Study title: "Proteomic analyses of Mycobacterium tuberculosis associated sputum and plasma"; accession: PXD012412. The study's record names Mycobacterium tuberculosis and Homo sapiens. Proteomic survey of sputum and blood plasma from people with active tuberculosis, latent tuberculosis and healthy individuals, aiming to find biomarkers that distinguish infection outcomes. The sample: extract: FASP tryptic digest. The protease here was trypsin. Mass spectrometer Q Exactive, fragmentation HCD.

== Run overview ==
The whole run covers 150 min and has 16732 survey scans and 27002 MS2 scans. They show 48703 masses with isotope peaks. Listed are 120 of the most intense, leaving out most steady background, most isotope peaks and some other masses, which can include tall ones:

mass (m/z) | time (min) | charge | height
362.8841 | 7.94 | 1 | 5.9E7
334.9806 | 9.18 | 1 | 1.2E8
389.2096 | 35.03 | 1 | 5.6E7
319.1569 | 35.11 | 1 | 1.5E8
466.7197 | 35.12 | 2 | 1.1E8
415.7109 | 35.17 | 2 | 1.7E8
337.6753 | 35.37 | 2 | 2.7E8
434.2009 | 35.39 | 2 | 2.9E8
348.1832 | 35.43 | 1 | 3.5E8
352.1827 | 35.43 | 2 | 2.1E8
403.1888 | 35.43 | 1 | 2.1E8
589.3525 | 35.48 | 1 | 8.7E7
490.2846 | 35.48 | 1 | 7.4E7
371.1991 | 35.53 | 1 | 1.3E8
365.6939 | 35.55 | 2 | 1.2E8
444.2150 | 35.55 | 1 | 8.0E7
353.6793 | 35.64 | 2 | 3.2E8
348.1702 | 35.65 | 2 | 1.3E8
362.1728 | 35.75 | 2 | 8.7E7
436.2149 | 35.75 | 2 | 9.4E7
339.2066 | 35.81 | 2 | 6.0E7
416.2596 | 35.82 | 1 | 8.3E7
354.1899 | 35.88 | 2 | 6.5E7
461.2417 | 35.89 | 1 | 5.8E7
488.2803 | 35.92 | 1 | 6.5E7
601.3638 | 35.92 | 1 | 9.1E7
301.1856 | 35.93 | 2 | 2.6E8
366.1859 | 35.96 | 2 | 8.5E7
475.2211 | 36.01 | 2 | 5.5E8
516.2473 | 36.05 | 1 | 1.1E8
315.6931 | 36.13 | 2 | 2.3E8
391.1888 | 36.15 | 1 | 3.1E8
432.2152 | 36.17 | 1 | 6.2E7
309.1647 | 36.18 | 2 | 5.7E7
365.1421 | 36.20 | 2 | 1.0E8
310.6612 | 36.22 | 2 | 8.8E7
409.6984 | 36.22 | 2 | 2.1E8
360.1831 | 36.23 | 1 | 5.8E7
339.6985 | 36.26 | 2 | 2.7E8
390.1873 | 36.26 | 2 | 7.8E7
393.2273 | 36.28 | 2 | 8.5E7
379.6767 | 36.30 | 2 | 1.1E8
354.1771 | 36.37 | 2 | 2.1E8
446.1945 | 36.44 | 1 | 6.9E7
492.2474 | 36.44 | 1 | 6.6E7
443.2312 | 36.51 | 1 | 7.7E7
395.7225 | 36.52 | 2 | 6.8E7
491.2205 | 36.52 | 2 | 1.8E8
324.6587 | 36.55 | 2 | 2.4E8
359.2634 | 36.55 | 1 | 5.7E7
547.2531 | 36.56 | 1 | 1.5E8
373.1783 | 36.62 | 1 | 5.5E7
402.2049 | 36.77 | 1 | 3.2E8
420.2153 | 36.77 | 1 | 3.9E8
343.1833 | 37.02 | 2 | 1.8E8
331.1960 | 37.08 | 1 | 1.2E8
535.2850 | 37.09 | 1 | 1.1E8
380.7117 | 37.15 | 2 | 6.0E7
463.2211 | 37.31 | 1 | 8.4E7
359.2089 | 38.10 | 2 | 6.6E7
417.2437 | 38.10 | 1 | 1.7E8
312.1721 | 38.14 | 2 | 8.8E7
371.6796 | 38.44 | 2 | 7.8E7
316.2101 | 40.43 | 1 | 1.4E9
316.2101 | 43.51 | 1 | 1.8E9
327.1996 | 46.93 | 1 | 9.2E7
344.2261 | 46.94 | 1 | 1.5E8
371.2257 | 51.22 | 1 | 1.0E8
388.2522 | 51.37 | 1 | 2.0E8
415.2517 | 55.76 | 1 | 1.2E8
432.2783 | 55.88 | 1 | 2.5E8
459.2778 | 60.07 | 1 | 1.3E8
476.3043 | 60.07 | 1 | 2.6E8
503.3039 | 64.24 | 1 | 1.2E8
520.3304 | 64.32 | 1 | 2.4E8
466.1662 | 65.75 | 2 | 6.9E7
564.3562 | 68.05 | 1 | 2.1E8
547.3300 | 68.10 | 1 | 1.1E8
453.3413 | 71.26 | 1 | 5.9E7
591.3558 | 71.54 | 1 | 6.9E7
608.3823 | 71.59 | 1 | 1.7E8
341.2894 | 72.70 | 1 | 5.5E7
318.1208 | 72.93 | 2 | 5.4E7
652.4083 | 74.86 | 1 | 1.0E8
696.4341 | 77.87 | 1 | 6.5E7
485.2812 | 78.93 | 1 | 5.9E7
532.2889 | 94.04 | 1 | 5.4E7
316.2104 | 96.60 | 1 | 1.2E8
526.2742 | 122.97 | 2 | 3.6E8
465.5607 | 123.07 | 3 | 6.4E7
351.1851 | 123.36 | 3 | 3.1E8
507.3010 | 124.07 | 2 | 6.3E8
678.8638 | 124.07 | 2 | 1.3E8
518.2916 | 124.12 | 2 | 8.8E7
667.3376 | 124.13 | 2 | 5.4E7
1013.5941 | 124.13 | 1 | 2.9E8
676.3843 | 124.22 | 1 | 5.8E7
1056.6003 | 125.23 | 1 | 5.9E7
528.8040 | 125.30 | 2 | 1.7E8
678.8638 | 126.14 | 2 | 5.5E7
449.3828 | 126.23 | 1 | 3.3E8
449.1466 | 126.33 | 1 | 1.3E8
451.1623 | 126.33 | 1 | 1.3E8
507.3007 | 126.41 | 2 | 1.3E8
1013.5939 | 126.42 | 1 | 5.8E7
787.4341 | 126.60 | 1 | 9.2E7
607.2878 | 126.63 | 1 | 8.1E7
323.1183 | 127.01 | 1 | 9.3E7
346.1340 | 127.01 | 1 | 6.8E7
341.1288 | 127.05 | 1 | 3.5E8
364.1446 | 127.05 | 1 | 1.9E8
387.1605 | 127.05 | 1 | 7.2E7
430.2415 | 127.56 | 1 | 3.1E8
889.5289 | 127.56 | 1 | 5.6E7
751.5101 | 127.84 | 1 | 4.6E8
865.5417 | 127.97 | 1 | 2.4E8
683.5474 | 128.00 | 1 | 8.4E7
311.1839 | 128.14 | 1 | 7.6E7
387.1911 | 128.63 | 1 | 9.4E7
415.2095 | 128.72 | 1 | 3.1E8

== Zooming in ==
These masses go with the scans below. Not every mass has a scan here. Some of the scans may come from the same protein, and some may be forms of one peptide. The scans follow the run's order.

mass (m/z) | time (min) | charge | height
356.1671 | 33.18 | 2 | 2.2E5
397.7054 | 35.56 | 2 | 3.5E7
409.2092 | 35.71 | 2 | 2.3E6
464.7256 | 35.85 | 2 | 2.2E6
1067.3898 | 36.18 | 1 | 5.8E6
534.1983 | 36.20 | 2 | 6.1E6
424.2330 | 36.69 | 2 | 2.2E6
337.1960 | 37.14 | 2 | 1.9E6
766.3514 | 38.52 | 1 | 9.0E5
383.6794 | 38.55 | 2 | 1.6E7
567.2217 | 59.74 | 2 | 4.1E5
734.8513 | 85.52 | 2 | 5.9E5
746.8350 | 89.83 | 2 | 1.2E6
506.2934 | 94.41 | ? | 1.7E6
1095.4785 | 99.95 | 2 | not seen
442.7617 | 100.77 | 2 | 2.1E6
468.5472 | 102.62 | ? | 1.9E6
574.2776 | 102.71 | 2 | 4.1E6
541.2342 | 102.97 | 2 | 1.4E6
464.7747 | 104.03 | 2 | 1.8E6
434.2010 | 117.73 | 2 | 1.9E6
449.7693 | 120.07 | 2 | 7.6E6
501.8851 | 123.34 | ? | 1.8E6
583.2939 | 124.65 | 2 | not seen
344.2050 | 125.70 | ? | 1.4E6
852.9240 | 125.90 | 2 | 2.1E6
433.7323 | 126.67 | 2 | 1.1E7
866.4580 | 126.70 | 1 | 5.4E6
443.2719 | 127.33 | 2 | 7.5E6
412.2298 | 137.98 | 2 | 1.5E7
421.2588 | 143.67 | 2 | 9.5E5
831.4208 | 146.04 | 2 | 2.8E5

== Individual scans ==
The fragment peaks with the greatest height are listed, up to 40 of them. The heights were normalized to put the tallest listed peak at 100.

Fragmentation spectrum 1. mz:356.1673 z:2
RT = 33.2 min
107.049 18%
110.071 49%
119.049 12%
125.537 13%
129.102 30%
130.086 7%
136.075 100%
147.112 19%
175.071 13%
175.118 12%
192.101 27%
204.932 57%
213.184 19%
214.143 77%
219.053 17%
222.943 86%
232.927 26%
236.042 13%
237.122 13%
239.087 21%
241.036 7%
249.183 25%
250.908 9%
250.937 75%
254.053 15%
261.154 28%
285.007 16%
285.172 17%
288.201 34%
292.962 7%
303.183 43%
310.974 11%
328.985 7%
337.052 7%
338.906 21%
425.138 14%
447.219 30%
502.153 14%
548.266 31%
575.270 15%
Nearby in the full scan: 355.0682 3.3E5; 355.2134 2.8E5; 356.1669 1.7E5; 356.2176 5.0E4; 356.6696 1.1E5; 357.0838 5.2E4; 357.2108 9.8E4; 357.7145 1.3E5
Ranked matches: {"YTADGGK": 0.98}
From: Lipocalin-1 (LCN1, P31025)
Fragment assignments: y1-H2O 129.102, y1-NH3 130.086, immonium Y 136.075, y1 147.112, a2 237.122, y3 261.154, y5 447.219, y6 548.266

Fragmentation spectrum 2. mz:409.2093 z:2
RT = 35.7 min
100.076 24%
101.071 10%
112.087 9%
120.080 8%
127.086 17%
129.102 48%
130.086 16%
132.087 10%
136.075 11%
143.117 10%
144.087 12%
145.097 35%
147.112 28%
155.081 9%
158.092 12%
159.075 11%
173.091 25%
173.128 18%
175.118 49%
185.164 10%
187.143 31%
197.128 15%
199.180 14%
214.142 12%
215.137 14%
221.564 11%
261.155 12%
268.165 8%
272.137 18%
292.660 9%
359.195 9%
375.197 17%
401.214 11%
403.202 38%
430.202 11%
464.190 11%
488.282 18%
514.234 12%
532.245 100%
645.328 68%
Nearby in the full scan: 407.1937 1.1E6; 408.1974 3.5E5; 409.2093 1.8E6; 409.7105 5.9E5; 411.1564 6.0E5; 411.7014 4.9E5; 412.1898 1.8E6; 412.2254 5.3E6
Ranked matches: {"ATIENNR": 0.98}
From: Keratin, type I cytoskeletal 13 (KRT13, P13646) (or a close relative), a common contaminant
Fragment assignments: immonium R-NH3 112.087, a2 145.097, b2-H2O 155.081, y1-NH3 158.092, b2 173.091, y1 175.118, TI-CO internal 187.143, TI-H2O internal 197.128, TI internal 215.137, b3-H2O 268.165, y2-NH3 272.137, y3 403.202, y4-H2O 514.234, y4 532.245, y5 645.328

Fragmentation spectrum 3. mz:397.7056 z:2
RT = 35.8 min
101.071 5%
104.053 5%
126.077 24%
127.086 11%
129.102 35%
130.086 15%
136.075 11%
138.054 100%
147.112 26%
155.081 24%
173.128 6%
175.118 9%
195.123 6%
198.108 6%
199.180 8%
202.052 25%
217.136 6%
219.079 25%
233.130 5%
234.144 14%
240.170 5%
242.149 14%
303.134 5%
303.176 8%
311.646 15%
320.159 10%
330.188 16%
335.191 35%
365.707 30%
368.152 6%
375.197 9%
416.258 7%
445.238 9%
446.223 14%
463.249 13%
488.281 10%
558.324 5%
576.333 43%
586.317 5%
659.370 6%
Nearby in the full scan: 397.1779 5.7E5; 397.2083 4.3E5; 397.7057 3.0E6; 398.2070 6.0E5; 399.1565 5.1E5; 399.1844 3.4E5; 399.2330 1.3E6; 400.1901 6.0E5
Ranked matches: {"AM[Oxidation]IQTSK": 0.99}
From: Keratin, type I cytoskeletal 13 (KRT13, P13646) (or a close relative), a common contaminant
Fragment assignments: immonium Q 101.071, immonium M 104.053, y1-H2O 129.102, y1-NH3 130.086, y1 147.112, b2-CH4SO 155.081, b2 219.079, y2 234.144, y3 335.191, precursor-CH4SO²⁺ 365.707, y4-H2O 445.238, y4-NH3 446.223, y4 463.249, y5-H2O 558.324, y5 576.333, y6-CH4SO 659.370

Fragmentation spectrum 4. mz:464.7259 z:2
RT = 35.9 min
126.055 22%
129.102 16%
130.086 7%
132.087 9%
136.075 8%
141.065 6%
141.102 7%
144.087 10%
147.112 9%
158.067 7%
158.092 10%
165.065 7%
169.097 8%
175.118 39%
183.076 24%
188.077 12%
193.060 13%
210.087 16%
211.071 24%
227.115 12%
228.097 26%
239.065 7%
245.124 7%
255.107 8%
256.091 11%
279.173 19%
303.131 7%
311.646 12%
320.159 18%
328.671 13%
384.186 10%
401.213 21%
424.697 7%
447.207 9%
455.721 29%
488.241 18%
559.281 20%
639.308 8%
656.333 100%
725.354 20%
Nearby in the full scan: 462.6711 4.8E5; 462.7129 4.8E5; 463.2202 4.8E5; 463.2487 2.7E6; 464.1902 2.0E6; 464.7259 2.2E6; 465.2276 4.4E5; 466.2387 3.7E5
Ranked matches: unknown

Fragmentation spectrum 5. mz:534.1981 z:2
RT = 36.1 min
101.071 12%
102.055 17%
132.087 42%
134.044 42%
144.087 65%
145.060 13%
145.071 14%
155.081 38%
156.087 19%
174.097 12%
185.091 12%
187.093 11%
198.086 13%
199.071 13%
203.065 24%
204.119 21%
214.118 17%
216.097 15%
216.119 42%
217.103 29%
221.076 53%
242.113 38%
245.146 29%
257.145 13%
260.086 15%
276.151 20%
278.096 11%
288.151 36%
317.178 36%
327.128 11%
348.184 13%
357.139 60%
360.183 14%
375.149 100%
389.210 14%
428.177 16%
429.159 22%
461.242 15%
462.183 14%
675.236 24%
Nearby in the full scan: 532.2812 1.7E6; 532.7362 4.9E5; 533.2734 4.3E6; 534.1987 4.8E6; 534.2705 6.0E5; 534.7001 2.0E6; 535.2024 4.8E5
Ranked matches: {"QSETC[Carbamidomethyl]SPGSD": 0.99}
From: Lipocalin-1 (LCN1, P31025) (or a close relative)
Fragment assignments: a1 101.071, immonium E 102.055, y1 134.044, GS internal 145.060, PG internal 155.081, SP internal 185.091, b2-H2O 198.086, b2-NH3 199.071, y2-H2O 203.065, b2 216.097, y2 221.076, SPG internal 242.113, y3-H2O 260.086, y3 278.096, b3-H2O 327.128, y4-H2O 357.139, y4 375.149, b4-H2O 428.177, b4-NH3 429.159, y5 462.183, b6-H2O 675.236

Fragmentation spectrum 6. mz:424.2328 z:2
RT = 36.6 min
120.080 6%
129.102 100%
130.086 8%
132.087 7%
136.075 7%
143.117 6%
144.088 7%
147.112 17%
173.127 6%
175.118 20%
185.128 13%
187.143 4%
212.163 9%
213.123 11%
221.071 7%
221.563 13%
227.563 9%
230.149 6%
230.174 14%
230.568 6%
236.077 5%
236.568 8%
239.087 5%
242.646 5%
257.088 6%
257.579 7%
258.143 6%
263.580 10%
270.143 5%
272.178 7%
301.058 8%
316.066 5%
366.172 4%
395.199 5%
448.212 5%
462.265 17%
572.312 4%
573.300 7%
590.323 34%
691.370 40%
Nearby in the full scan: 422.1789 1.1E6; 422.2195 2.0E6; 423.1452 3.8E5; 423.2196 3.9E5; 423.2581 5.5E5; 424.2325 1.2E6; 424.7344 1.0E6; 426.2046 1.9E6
Ranked matches: {"[Carbamidomethyl]-VTQSSIR": 0.85}
From: BPI fold-containing family B member 2 (BPIFB2, Q8N4F0)
Fragment assignments: a1 129.102, y1 175.118, a2 230.149, b2 258.143, y4 462.265, y5-H2O 572.312, y5-NH3 573.300, y5 590.323, y6 691.370

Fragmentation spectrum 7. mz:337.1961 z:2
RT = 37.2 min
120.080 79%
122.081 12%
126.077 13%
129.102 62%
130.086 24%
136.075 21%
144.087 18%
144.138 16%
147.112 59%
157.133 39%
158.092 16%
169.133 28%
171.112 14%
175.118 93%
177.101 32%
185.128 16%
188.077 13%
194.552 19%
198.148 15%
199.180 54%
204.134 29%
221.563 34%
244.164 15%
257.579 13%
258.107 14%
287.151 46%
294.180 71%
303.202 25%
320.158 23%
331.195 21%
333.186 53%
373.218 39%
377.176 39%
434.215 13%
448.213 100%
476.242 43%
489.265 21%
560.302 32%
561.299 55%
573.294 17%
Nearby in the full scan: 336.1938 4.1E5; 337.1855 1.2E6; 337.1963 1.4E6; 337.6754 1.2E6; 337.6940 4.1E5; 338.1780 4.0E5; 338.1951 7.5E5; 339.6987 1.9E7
Ranked matches: {"LAADVGK": 0.99}
From: ADP/ATP translocase 2 (SLC25A5, P05141) (or a close relative)
Fragment assignments: y1-H2O 129.102, y1-NH3 130.086, y1 147.112, a2 157.133, b2 185.128, y2 204.134, y3 303.202, y5 489.265, y6 560.302

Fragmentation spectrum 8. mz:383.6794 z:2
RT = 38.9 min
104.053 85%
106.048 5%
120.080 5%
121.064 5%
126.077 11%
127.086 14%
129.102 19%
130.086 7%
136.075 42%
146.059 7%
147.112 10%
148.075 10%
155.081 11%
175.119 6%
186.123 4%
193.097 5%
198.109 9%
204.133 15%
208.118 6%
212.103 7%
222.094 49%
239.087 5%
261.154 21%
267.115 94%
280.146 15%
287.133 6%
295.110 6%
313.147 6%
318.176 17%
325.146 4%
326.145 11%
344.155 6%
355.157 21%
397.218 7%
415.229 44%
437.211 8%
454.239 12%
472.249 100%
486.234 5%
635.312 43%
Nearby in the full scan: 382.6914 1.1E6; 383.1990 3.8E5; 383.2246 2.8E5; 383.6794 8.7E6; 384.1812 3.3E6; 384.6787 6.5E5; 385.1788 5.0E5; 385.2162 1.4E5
Ranked matches: {"MYGPGGGK": 0.99}
From: Pancreatic adenocarcinoma up-regulated factor (ZG16B, Q96DA0)
Fragment assignments: immonium M 104.053, GP-CO internal 127.086, y1-H2O 129.102, y1-NH3 130.086, immonium Y 136.075, y1 147.112, GP internal 155.081, y2-H2O 186.123, y2 204.133, y5²⁺ 208.118, GPG internal 212.103, y3 261.154, a2 267.115, b2 295.110, y4 318.176, y5 415.229, y6 472.249, y7 635.312

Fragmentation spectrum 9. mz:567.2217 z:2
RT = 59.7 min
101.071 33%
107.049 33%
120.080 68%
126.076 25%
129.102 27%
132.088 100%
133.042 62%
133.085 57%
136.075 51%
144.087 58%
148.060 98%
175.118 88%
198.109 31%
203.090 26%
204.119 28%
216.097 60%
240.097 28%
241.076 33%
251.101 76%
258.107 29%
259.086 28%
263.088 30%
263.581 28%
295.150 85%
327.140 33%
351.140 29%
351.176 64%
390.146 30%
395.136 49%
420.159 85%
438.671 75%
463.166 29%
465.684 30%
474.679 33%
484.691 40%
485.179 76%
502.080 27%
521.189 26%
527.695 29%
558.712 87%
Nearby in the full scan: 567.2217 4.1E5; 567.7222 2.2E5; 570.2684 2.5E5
Ranked matches: unidentified

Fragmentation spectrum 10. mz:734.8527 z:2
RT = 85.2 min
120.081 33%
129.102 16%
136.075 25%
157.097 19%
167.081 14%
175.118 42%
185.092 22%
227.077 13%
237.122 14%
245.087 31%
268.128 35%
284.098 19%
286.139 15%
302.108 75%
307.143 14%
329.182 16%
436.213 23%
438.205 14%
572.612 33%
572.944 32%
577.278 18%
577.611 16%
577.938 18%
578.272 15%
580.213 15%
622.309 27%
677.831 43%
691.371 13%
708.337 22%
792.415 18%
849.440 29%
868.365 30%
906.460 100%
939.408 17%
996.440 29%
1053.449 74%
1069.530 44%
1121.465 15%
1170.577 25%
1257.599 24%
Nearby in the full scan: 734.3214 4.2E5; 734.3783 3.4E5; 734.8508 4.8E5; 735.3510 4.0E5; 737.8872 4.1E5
Ranked matches: {"[Carbamyl]-APSTYGGGLSVSSSR": 0.85}
From: Keratin, type I cytoskeletal 14 (KRT14, P02533) (or a close relative), a common contaminant
Fragment assignments: immonium Y 136.075, y1 175.118, PST-H2O internal 268.128, PST internal 286.139, y4 436.213, y12-NH3²⁺ 577.278, y6 622.309, y14²⁺ 677.831, y8 792.415, y9 849.440, y10 906.460, y11 1069.530, y12 1170.577, y13 1257.599

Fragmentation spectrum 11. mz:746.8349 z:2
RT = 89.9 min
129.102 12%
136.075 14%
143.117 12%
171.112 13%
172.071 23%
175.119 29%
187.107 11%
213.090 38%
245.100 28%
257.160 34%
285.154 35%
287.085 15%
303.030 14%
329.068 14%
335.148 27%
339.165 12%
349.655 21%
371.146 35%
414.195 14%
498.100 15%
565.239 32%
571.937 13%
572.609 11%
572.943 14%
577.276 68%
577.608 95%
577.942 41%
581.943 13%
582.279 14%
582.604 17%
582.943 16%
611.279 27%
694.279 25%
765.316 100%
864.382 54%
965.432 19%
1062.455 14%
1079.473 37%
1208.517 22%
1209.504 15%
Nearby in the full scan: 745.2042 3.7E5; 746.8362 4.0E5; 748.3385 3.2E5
Ranked matches: {"[Carbamyl]-AGLENTVAETEC[Carbamidomethyl]R": 0.85}
From: Keratin, type I cytoskeletal 13 (KRT13, P13646) (or a close relative), a common contaminant
Fragment assignments: GL-CO internal 143.117, GL internal 171.112, b2 172.071, y1 175.119, a3 257.160, b3 285.154, y2 335.148, b4 414.195, y4 565.239, b6-H2O 611.279, y5 694.279, y6 765.316, y7 864.382, y8 965.432, y9-NH3 1062.455, y9 1079.473, y10 1208.517

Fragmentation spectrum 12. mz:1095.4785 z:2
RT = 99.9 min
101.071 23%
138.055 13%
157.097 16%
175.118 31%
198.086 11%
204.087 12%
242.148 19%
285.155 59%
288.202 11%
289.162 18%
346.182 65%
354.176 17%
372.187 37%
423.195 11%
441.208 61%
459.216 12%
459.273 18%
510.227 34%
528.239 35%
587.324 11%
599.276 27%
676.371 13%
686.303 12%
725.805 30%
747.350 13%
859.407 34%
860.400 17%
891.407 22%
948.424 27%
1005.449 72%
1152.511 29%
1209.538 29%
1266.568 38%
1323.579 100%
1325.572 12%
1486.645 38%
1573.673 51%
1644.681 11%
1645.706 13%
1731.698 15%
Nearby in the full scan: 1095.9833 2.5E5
Ranked matches: {"[Carbamyl]-LQSSSASYGGGFGGGSC[Carbamidomethyl]QLGGGR": 0.90}
From: Keratin, type I cytoskeletal 13 (KRT13, P13646) (or a close relative), a common contaminant
Fragment assignments: immonium Q 101.071, b1 157.097, y1 175.118, QL internal 242.148, b2 285.155, y3 289.162, y4 346.182, b3-H2O 354.176, b3 372.187, b4-H2O 441.208, b4 459.216, b5-H2O 528.239, y6 587.324, b6-H2O 599.276, b7-H2O 686.303, y7 747.350, y9 891.407, y10 948.424, y11 1005.449, y12 1152.511, y13 1209.538, y14 1266.568, y15 1323.579, y16 1486.645, y17 1573.673, b18 1731.698

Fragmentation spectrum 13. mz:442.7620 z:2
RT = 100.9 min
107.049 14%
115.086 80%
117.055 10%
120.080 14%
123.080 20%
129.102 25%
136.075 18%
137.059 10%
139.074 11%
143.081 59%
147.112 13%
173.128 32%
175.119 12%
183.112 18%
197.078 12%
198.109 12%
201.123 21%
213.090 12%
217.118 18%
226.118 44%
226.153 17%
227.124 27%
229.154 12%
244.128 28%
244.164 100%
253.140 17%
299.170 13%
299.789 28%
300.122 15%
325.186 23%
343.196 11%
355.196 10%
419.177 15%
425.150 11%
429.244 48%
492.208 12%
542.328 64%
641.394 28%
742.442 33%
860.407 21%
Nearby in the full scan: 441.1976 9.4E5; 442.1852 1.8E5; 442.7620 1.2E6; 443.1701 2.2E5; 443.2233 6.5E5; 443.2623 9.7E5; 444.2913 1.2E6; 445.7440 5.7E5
Ranked matches: {"[Carbamyl]-VTVLGQPK": 0.90}
From: Immunoglobulin lambda-1 light chain (P0DOX8) (or a close relative)
Fragment assignments: a1 115.086, y1-H2O 129.102, b1 143.081, y1 147.112, TV-CO internal 173.128, TV-H2O internal 183.112, TV internal 201.123, b2-H2O 226.118, y2-H2O 226.153, b2 244.128, y2 244.164, LGQ internal 299.170, b3-H2O 325.186, b3 343.196, y3-NH3 355.196, y4 429.244, y5 542.328, y6 641.394, y7 742.442

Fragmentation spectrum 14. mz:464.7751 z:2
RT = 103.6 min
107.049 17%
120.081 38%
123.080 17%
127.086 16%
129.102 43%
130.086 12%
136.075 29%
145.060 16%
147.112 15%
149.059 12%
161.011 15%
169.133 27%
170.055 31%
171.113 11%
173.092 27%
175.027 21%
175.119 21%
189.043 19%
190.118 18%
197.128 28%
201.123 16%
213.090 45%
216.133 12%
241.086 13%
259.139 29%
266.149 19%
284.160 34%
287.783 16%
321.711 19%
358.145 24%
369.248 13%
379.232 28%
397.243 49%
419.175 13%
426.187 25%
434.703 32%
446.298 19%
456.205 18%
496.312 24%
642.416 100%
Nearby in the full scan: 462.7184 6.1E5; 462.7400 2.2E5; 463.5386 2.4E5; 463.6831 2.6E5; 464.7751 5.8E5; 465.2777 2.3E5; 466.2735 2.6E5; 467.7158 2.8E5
Ranked matches: {"[Carbamyl]-SGVPVSLVK": 0.35}
From: BPI fold-containing family B member 1 (BPIFB1, Q8TDL5), if the peptide is right
Fragment assignments: y1-H2O 129.102, y1-NH3 130.086, y1 147.112, b2-H2O 170.055, a3 259.139, PVS-H2O internal 266.149, PVS internal 284.160, y6²⁺ 321.711, PVSL internal 397.243, y4 446.298, PVSLV internal 496.312, y6 642.416

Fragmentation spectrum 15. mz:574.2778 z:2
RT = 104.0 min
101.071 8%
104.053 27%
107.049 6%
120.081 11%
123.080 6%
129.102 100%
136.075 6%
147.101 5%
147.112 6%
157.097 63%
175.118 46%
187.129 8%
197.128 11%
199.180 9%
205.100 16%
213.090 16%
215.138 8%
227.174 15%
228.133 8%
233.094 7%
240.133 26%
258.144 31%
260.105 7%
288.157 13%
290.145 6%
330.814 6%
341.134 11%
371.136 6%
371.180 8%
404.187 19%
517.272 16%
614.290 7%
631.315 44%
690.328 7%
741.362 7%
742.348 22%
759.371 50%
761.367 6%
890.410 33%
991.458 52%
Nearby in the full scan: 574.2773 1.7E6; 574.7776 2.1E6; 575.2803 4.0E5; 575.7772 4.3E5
Ranked matches: {"[Carbamyl]-ITMQNLNDR": 0.80, "[Carbamyl]-LTMQNLNDR": 0.10}
From: Keratin, type I cytoskeletal 13 (KRT13, P13646) (or a close relative), a common contaminant
Fragment assignments for the leading candidate: immonium Q 101.071, immonium M 104.053, a1 129.102, b1 157.097, y1 175.118, TM-CO internal 205.100, NL internal 228.133, TM internal 233.094, b2-H2O 240.133, b2 258.144, MQ internal 260.105, y2 290.145, y3 404.187, y4 517.272, y5-NH3 614.290, y5 631.315, y6-H2O 741.362, y6-NH3 742.348, y6 759.371, y7 890.410, y8 991.458

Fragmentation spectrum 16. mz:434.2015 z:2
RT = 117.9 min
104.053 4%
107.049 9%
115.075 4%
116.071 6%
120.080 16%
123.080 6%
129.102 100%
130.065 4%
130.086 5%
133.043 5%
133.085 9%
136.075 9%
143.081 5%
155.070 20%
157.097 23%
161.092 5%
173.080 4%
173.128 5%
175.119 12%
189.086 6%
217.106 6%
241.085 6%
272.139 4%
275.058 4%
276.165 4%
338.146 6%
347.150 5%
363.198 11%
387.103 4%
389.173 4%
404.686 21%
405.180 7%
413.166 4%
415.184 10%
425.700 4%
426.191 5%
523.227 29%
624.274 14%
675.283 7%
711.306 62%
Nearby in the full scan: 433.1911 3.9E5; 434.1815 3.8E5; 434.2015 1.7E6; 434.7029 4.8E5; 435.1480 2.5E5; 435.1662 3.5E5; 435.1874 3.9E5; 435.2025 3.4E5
Ranked matches: {"GVSTC[Carbamidomethyl]STR": 0.99}
From: Keratin, type I cytoskeletal 13 (KRT13, P13646) (or a close relative), a common contaminant
Fragment assignments: a2 129.102, immonium C(cam) 133.043, b2 157.097, ST-CO internal 161.092, y1 175.119, ST internal 189.086, y2 276.165, y6-H2O²⁺ 347.150, y3 363.198, y4 523.227, y5 624.274, y6 711.306

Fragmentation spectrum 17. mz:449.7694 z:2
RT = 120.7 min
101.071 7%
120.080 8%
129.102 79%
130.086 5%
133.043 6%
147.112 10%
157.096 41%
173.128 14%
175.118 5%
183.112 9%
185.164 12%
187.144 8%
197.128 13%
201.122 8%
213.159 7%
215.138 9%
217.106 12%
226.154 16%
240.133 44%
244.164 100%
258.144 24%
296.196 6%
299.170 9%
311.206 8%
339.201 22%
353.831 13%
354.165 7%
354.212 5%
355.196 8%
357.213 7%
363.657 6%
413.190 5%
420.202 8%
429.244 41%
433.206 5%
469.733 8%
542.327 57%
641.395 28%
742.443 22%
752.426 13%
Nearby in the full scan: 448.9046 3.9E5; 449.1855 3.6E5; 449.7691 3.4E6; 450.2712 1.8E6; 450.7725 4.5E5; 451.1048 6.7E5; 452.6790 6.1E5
Relative to scan 13, this peptide measures about 14.01 Da heavier. Recurring here: scan 13's y1, y2, y4, y5, y6 and y7. Moved by the same mass: scan 13's b1 to 157.096, b2 to 258.144, b3 to 357.213.
Ranked matches: {"[Carbamidomethyl]-VTVLGQPK": 0.90}
From: Immunoglobulin lambda-1 light chain (P0DOX8) (or a close relative)
Fragment assignments: immonium Q 101.071, a1 129.102, y1-NH3 130.086, y1 147.112, b1 157.096, TV-CO internal 173.128, TV-H2O internal 183.112, VL-CO internal 185.164, TV internal 201.122, VL internal 213.159, y2-H2O 226.154, b2-H2O 240.133, y2 244.164, b2 258.144, LGQ internal 299.170, b3-H2O 339.201, y3-H2O 354.212, y3-NH3 355.196, b3 357.213, y4 429.244, y5 542.327, y6 641.395, y7 742.443, b7 752.426

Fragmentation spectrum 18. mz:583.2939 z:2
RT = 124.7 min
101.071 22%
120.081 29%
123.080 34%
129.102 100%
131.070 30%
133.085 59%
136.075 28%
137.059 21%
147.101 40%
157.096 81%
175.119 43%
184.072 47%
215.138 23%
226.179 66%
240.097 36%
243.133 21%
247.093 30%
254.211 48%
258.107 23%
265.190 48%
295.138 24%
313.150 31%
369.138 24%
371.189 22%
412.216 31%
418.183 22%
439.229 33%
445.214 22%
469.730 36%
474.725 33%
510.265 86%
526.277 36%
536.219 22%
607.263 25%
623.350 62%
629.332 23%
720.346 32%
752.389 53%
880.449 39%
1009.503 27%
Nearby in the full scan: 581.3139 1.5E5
Ranked matches: {"[Carbamyl]-LEQEIATYR": 0.90}
From: Keratin, type I cytoskeletal 13 (KRT13, P13646) (or a close relative), a common contaminant
Fragment assignments: immonium Q 101.071, a1 129.102, immonium Y 136.075, b1 157.096, y1 175.119, QEI internal 371.189, y3 439.229, y4 510.265, y5 623.350, y6 752.389, y7 880.449, y8 1009.503

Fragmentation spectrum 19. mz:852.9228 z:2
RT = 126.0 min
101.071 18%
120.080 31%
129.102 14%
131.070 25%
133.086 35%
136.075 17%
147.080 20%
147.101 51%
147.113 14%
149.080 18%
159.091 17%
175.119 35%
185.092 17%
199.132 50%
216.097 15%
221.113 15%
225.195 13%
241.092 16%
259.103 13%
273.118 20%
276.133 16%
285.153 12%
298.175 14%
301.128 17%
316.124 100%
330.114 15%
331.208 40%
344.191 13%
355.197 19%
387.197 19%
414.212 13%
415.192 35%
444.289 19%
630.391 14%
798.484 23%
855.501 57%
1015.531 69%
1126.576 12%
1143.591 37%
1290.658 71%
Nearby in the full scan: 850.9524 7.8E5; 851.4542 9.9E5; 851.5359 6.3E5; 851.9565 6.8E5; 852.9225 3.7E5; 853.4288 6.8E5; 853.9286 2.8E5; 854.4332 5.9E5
Ranked matches: {"[Carbamyl]-SQGVFQC[Carbamidomethyl]GPASVIGVR": 0.90}
From: Protein-glutamine gamma-glutamyltransferase E (TGM3, Q08188)
Fragment assignments: immonium Q 101.071, immonium F 120.080, y1 175.119, b2-H2O 241.092, b2 259.103, FQ internal 276.133, QGV internal 285.153, b3 316.124, y3 331.208, PASV internal 355.197, a4 387.197, b4 415.192, y4 444.289, y6 630.391, y8 798.484, y9 855.501, y10 1015.531, y11 1143.591, y12 1290.658

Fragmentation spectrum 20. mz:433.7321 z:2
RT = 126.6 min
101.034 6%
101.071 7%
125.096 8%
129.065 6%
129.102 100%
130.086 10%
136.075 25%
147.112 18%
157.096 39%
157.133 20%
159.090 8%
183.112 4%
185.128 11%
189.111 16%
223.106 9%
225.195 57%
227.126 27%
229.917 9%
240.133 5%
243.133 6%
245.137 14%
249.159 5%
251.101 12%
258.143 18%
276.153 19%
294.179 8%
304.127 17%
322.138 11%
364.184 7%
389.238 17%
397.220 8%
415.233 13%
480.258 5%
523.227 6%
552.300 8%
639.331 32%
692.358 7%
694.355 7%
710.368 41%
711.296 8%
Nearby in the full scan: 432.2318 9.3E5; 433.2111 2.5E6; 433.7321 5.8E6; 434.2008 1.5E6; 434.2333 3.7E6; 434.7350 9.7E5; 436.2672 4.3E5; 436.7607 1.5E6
Ranked matches: {"[Carbamyl]-LASYLEK": 0.90}
From: Keratin, type I cytoskeletal 13 (KRT13, P13646) (or a close relative), a common contaminant
Fragment assignments: a1 129.102, y1-NH3 130.086, immonium Y 136.075, y1 147.112, b1 157.096, SY-CO internal 223.106, LE internal 243.133, SY internal 251.101, y2-H2O 258.143, y2 276.153, ASY-H2O internal 304.127, ASY internal 322.138, SYL internal 364.184, y3 389.238, y4 552.300, y5 639.331, y6-H2O 692.358, y6 710.368

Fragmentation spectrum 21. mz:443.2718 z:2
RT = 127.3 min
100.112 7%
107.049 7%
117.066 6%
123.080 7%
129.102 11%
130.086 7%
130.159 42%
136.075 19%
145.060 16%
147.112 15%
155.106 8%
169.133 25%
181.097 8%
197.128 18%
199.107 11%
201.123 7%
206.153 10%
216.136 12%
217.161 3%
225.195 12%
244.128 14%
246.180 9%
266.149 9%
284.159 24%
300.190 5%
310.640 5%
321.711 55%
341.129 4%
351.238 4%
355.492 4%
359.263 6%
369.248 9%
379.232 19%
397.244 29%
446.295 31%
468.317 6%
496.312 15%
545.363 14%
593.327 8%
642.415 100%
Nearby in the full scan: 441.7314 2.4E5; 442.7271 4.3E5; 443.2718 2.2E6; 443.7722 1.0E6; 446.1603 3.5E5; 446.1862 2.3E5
Ranked matches: {"SGVPVSLVK": 0.99}
From: BPI fold-containing family B member 1 (BPIFB1, Q8TDL5)
Fragment assignments: a2 117.066, y1-H2O 129.102, y1-NH3 130.086, b2 145.060, y1 147.112, VP-CO internal 169.133, VP internal 197.128, SL internal 201.123, a3 216.136, b3 244.128, y2 246.180, PVS-H2O internal 266.149, PVS internal 284.159, VSL internal 300.190, y6²⁺ 321.711, y3 359.263, PVSL internal 397.244, y4 446.295, PVSLV internal 496.312, y5 545.363, y6 642.415

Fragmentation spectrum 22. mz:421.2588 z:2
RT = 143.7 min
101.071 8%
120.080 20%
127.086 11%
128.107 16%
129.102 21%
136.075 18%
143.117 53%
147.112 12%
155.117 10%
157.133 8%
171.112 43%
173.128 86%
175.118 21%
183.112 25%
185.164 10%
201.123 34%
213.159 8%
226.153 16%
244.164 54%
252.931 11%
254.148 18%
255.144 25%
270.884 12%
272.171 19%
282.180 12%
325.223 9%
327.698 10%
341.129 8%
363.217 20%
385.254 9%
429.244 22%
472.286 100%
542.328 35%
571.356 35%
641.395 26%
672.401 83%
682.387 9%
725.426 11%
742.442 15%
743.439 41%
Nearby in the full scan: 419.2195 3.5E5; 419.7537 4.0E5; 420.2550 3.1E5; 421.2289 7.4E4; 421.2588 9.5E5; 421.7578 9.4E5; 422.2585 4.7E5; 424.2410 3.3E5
Relative to scan 17, the neutral mass is about 57.02 Da lighter. Shared peaks include scan 17's y1, y2, y4, y5, y6 and y7. Moved by the same mass: scan 17's b2 to 201.123.
Ranked matches: {"VTVLGQPK": 0.99}
From: Immunoglobulin lambda-1 light chain (P0DOX8) (or a close relative)
Fragment assignments: immonium Q 101.071, y1-H2O 129.102, y1 147.112, a2 173.128, b2-H2O 183.112, b2 201.123, y2-H2O 226.153, y2 244.164, b3-H2O 282.180, y4 429.244, y5 542.328, y6 641.395, y7 742.442
Likely interfering peptide: VATVSLPR (2+, m/z 421.76): b2 171.112, y1 175.118, y2 272.171, y3 385.254, y4 472.286, y5 571.356, y6 672.401, y7 743.439

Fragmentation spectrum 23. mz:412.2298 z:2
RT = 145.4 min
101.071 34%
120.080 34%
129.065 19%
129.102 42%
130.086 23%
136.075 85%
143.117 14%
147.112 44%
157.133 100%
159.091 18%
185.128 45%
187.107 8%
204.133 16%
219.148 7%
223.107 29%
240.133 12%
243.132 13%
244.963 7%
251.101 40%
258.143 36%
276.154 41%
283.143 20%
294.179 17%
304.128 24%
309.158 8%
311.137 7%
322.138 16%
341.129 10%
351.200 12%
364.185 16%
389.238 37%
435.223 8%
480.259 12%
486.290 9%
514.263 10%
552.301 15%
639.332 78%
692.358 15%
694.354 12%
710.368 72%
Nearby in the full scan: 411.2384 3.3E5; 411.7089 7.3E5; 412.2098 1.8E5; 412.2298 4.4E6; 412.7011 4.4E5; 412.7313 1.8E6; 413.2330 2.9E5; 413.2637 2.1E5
Relative to scan 20, this peptide measures about 43.00 Da lighter. The peaks in common include scan 20's y1, y2, y3, y4, y5 and y6.
Ranked matches: {"LASYLEK": 0.99}
From: Keratin, type I cytoskeletal 13 (KRT13, P13646) (or a close relative), a common contaminant
Fragment assignments: y1-H2O 129.102, y1-NH3 130.086, immonium Y 136.075, y1 147.112, a2 157.133, b2 185.128, SY-CO internal 223.107, LE internal 243.132, SY internal 251.101, y2-H2O 258.143, y2 276.154, ASY-H2O internal 304.128, ASY internal 322.138, SYL internal 364.185, y3 389.238, b4 435.223, y4 552.301, y5 639.332, y6-H2O 692.358, y6 710.368

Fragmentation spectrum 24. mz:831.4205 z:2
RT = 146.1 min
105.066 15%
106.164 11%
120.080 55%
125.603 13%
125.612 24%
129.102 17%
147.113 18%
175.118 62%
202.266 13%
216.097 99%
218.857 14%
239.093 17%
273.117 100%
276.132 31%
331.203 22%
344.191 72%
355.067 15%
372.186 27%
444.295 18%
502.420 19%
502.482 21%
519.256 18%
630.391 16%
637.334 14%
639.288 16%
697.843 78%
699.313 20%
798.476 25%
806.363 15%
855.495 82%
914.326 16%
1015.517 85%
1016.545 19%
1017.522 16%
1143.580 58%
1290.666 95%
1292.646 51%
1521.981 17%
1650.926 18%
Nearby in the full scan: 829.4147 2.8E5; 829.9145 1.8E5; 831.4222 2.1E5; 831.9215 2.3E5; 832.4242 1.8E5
Relative to scan 19, this peptide measures about 43.00 Da lighter. Recurring here: scan 19's y3, y4, y6, y8, y9, y10, y11 and y12. Moved by the same mass: scan 19's b2 to 216.097, b3 to 273.117, b4 to 372.186.
Ranked matches: {"SQGVFQC[Carbamidomethyl]GPASVIGVR": 0.99}
From: Protein-glutamine gamma-glutamyltransferase E (TGM3, Q08188)
Fragment assignments: immonium F 120.080, y1 175.118, b2 216.097, b3 273.117, FQ internal 276.132, y3 331.203, a4 344.191, b4 372.186, y4 444.295, b5 519.256, y6 630.391, y8 798.476, y9 855.495, y10 1015.517, y11 1143.580, y12 1290.666

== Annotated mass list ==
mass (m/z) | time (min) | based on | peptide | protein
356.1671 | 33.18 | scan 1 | YTADGGK | LCN1
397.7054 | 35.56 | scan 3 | AM[Oxidation]IQTSK | KRT13 (or a close relative), a contaminant
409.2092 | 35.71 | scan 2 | ATIENNR | KRT13 (or a close relative), a contaminant
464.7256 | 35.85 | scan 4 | unknown | -
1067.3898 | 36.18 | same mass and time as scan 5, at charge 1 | QSETC[Carbamidomethyl]SPGSD | LCN1 (or a close relative)
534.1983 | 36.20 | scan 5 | QSETC[Carbamidomethyl]SPGSD | LCN1 (or a close relative)
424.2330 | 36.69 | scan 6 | [Carbamidomethyl]-VTQSSIR | BPIFB2
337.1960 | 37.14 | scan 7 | LAADVGK | SLC25A5 (or a close relative)
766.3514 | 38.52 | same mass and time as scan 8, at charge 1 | MYGPGGGK | ZG16B
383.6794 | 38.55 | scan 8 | MYGPGGGK | ZG16B
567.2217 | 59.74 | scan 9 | unknown | -
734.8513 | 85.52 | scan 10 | [Carbamyl]-APSTYGGGLSVSSSR | KRT14 (or a close relative), a contaminant
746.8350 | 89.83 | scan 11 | [Carbamyl]-AGLENTVAETEC[Carbamidomethyl]R | KRT13 (or a close relative), a contaminant
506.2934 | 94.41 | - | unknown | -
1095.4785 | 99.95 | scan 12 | [Carbamyl]-LQSSSASYGGGFGGGSC[Carbamidomethyl]QLGGGR | KRT13 (or a close relative), a contaminant
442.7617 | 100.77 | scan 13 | [Carbamyl]-VTVLGQPK | Immunoglobulin lambda-1 light chain (P0DOX8) (or a close relative)
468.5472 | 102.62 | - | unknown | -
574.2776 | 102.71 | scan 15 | [Carbamyl]-ITMQNLNDR (I or L uncertain) | KRT13 (or a close relative), a contaminant
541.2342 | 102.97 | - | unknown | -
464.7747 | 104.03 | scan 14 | [Carbamyl]-SGVPVSLVK (only a guess) | BPIFB1, if the peptide is right
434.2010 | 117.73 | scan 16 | GVSTC[Carbamidomethyl]STR | KRT13 (or a close relative), a contaminant
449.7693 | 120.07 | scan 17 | [Carbamidomethyl]-VTVLGQPK | Immunoglobulin lambda-1 light chain (P0DOX8) (or a close relative)
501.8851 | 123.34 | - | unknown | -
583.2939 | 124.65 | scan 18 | [Carbamyl]-LEQEIATYR | KRT13 (or a close relative), a contaminant
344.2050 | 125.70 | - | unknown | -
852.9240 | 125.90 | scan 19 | [Carbamyl]-SQGVFQC[Carbamidomethyl]GPASVIGVR | TGM3
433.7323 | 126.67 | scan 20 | [Carbamyl]-LASYLEK | KRT13 (or a close relative), a contaminant
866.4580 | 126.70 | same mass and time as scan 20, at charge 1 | [Carbamyl]-LASYLEK | KRT13 (or a close relative), a contaminant
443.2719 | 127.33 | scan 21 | SGVPVSLVK | BPIFB1
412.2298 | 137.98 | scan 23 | LASYLEK | KRT13 (or a close relative), a contaminant
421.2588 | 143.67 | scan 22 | VTVLGQPK | Immunoglobulin lambda-1 light chain (P0DOX8) (or a close relative)
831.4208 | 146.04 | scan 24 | SQGVFQC[Carbamidomethyl]GPASVIGVR | TGM3

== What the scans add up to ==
- Scans 1 and 5: 2 peptides of Lipocalin-1 (LCN1, P31025). These scans cover residues 95-101 and 167-176 of its 176 residues. 1 of the peptides could also come from a close relative.
- Scans 2, 3, 11, 12, 15, 16, 18, 20 and 23: 8 peptides of Keratin, type I cytoskeletal 13 (KRT13, P13646), a common contaminant. These scans cover residues 5-35, 106-121, 169-175, 312-318, 343-355 and 398-406 of its 458 residues. 3 of the peptides could also come from a close relative.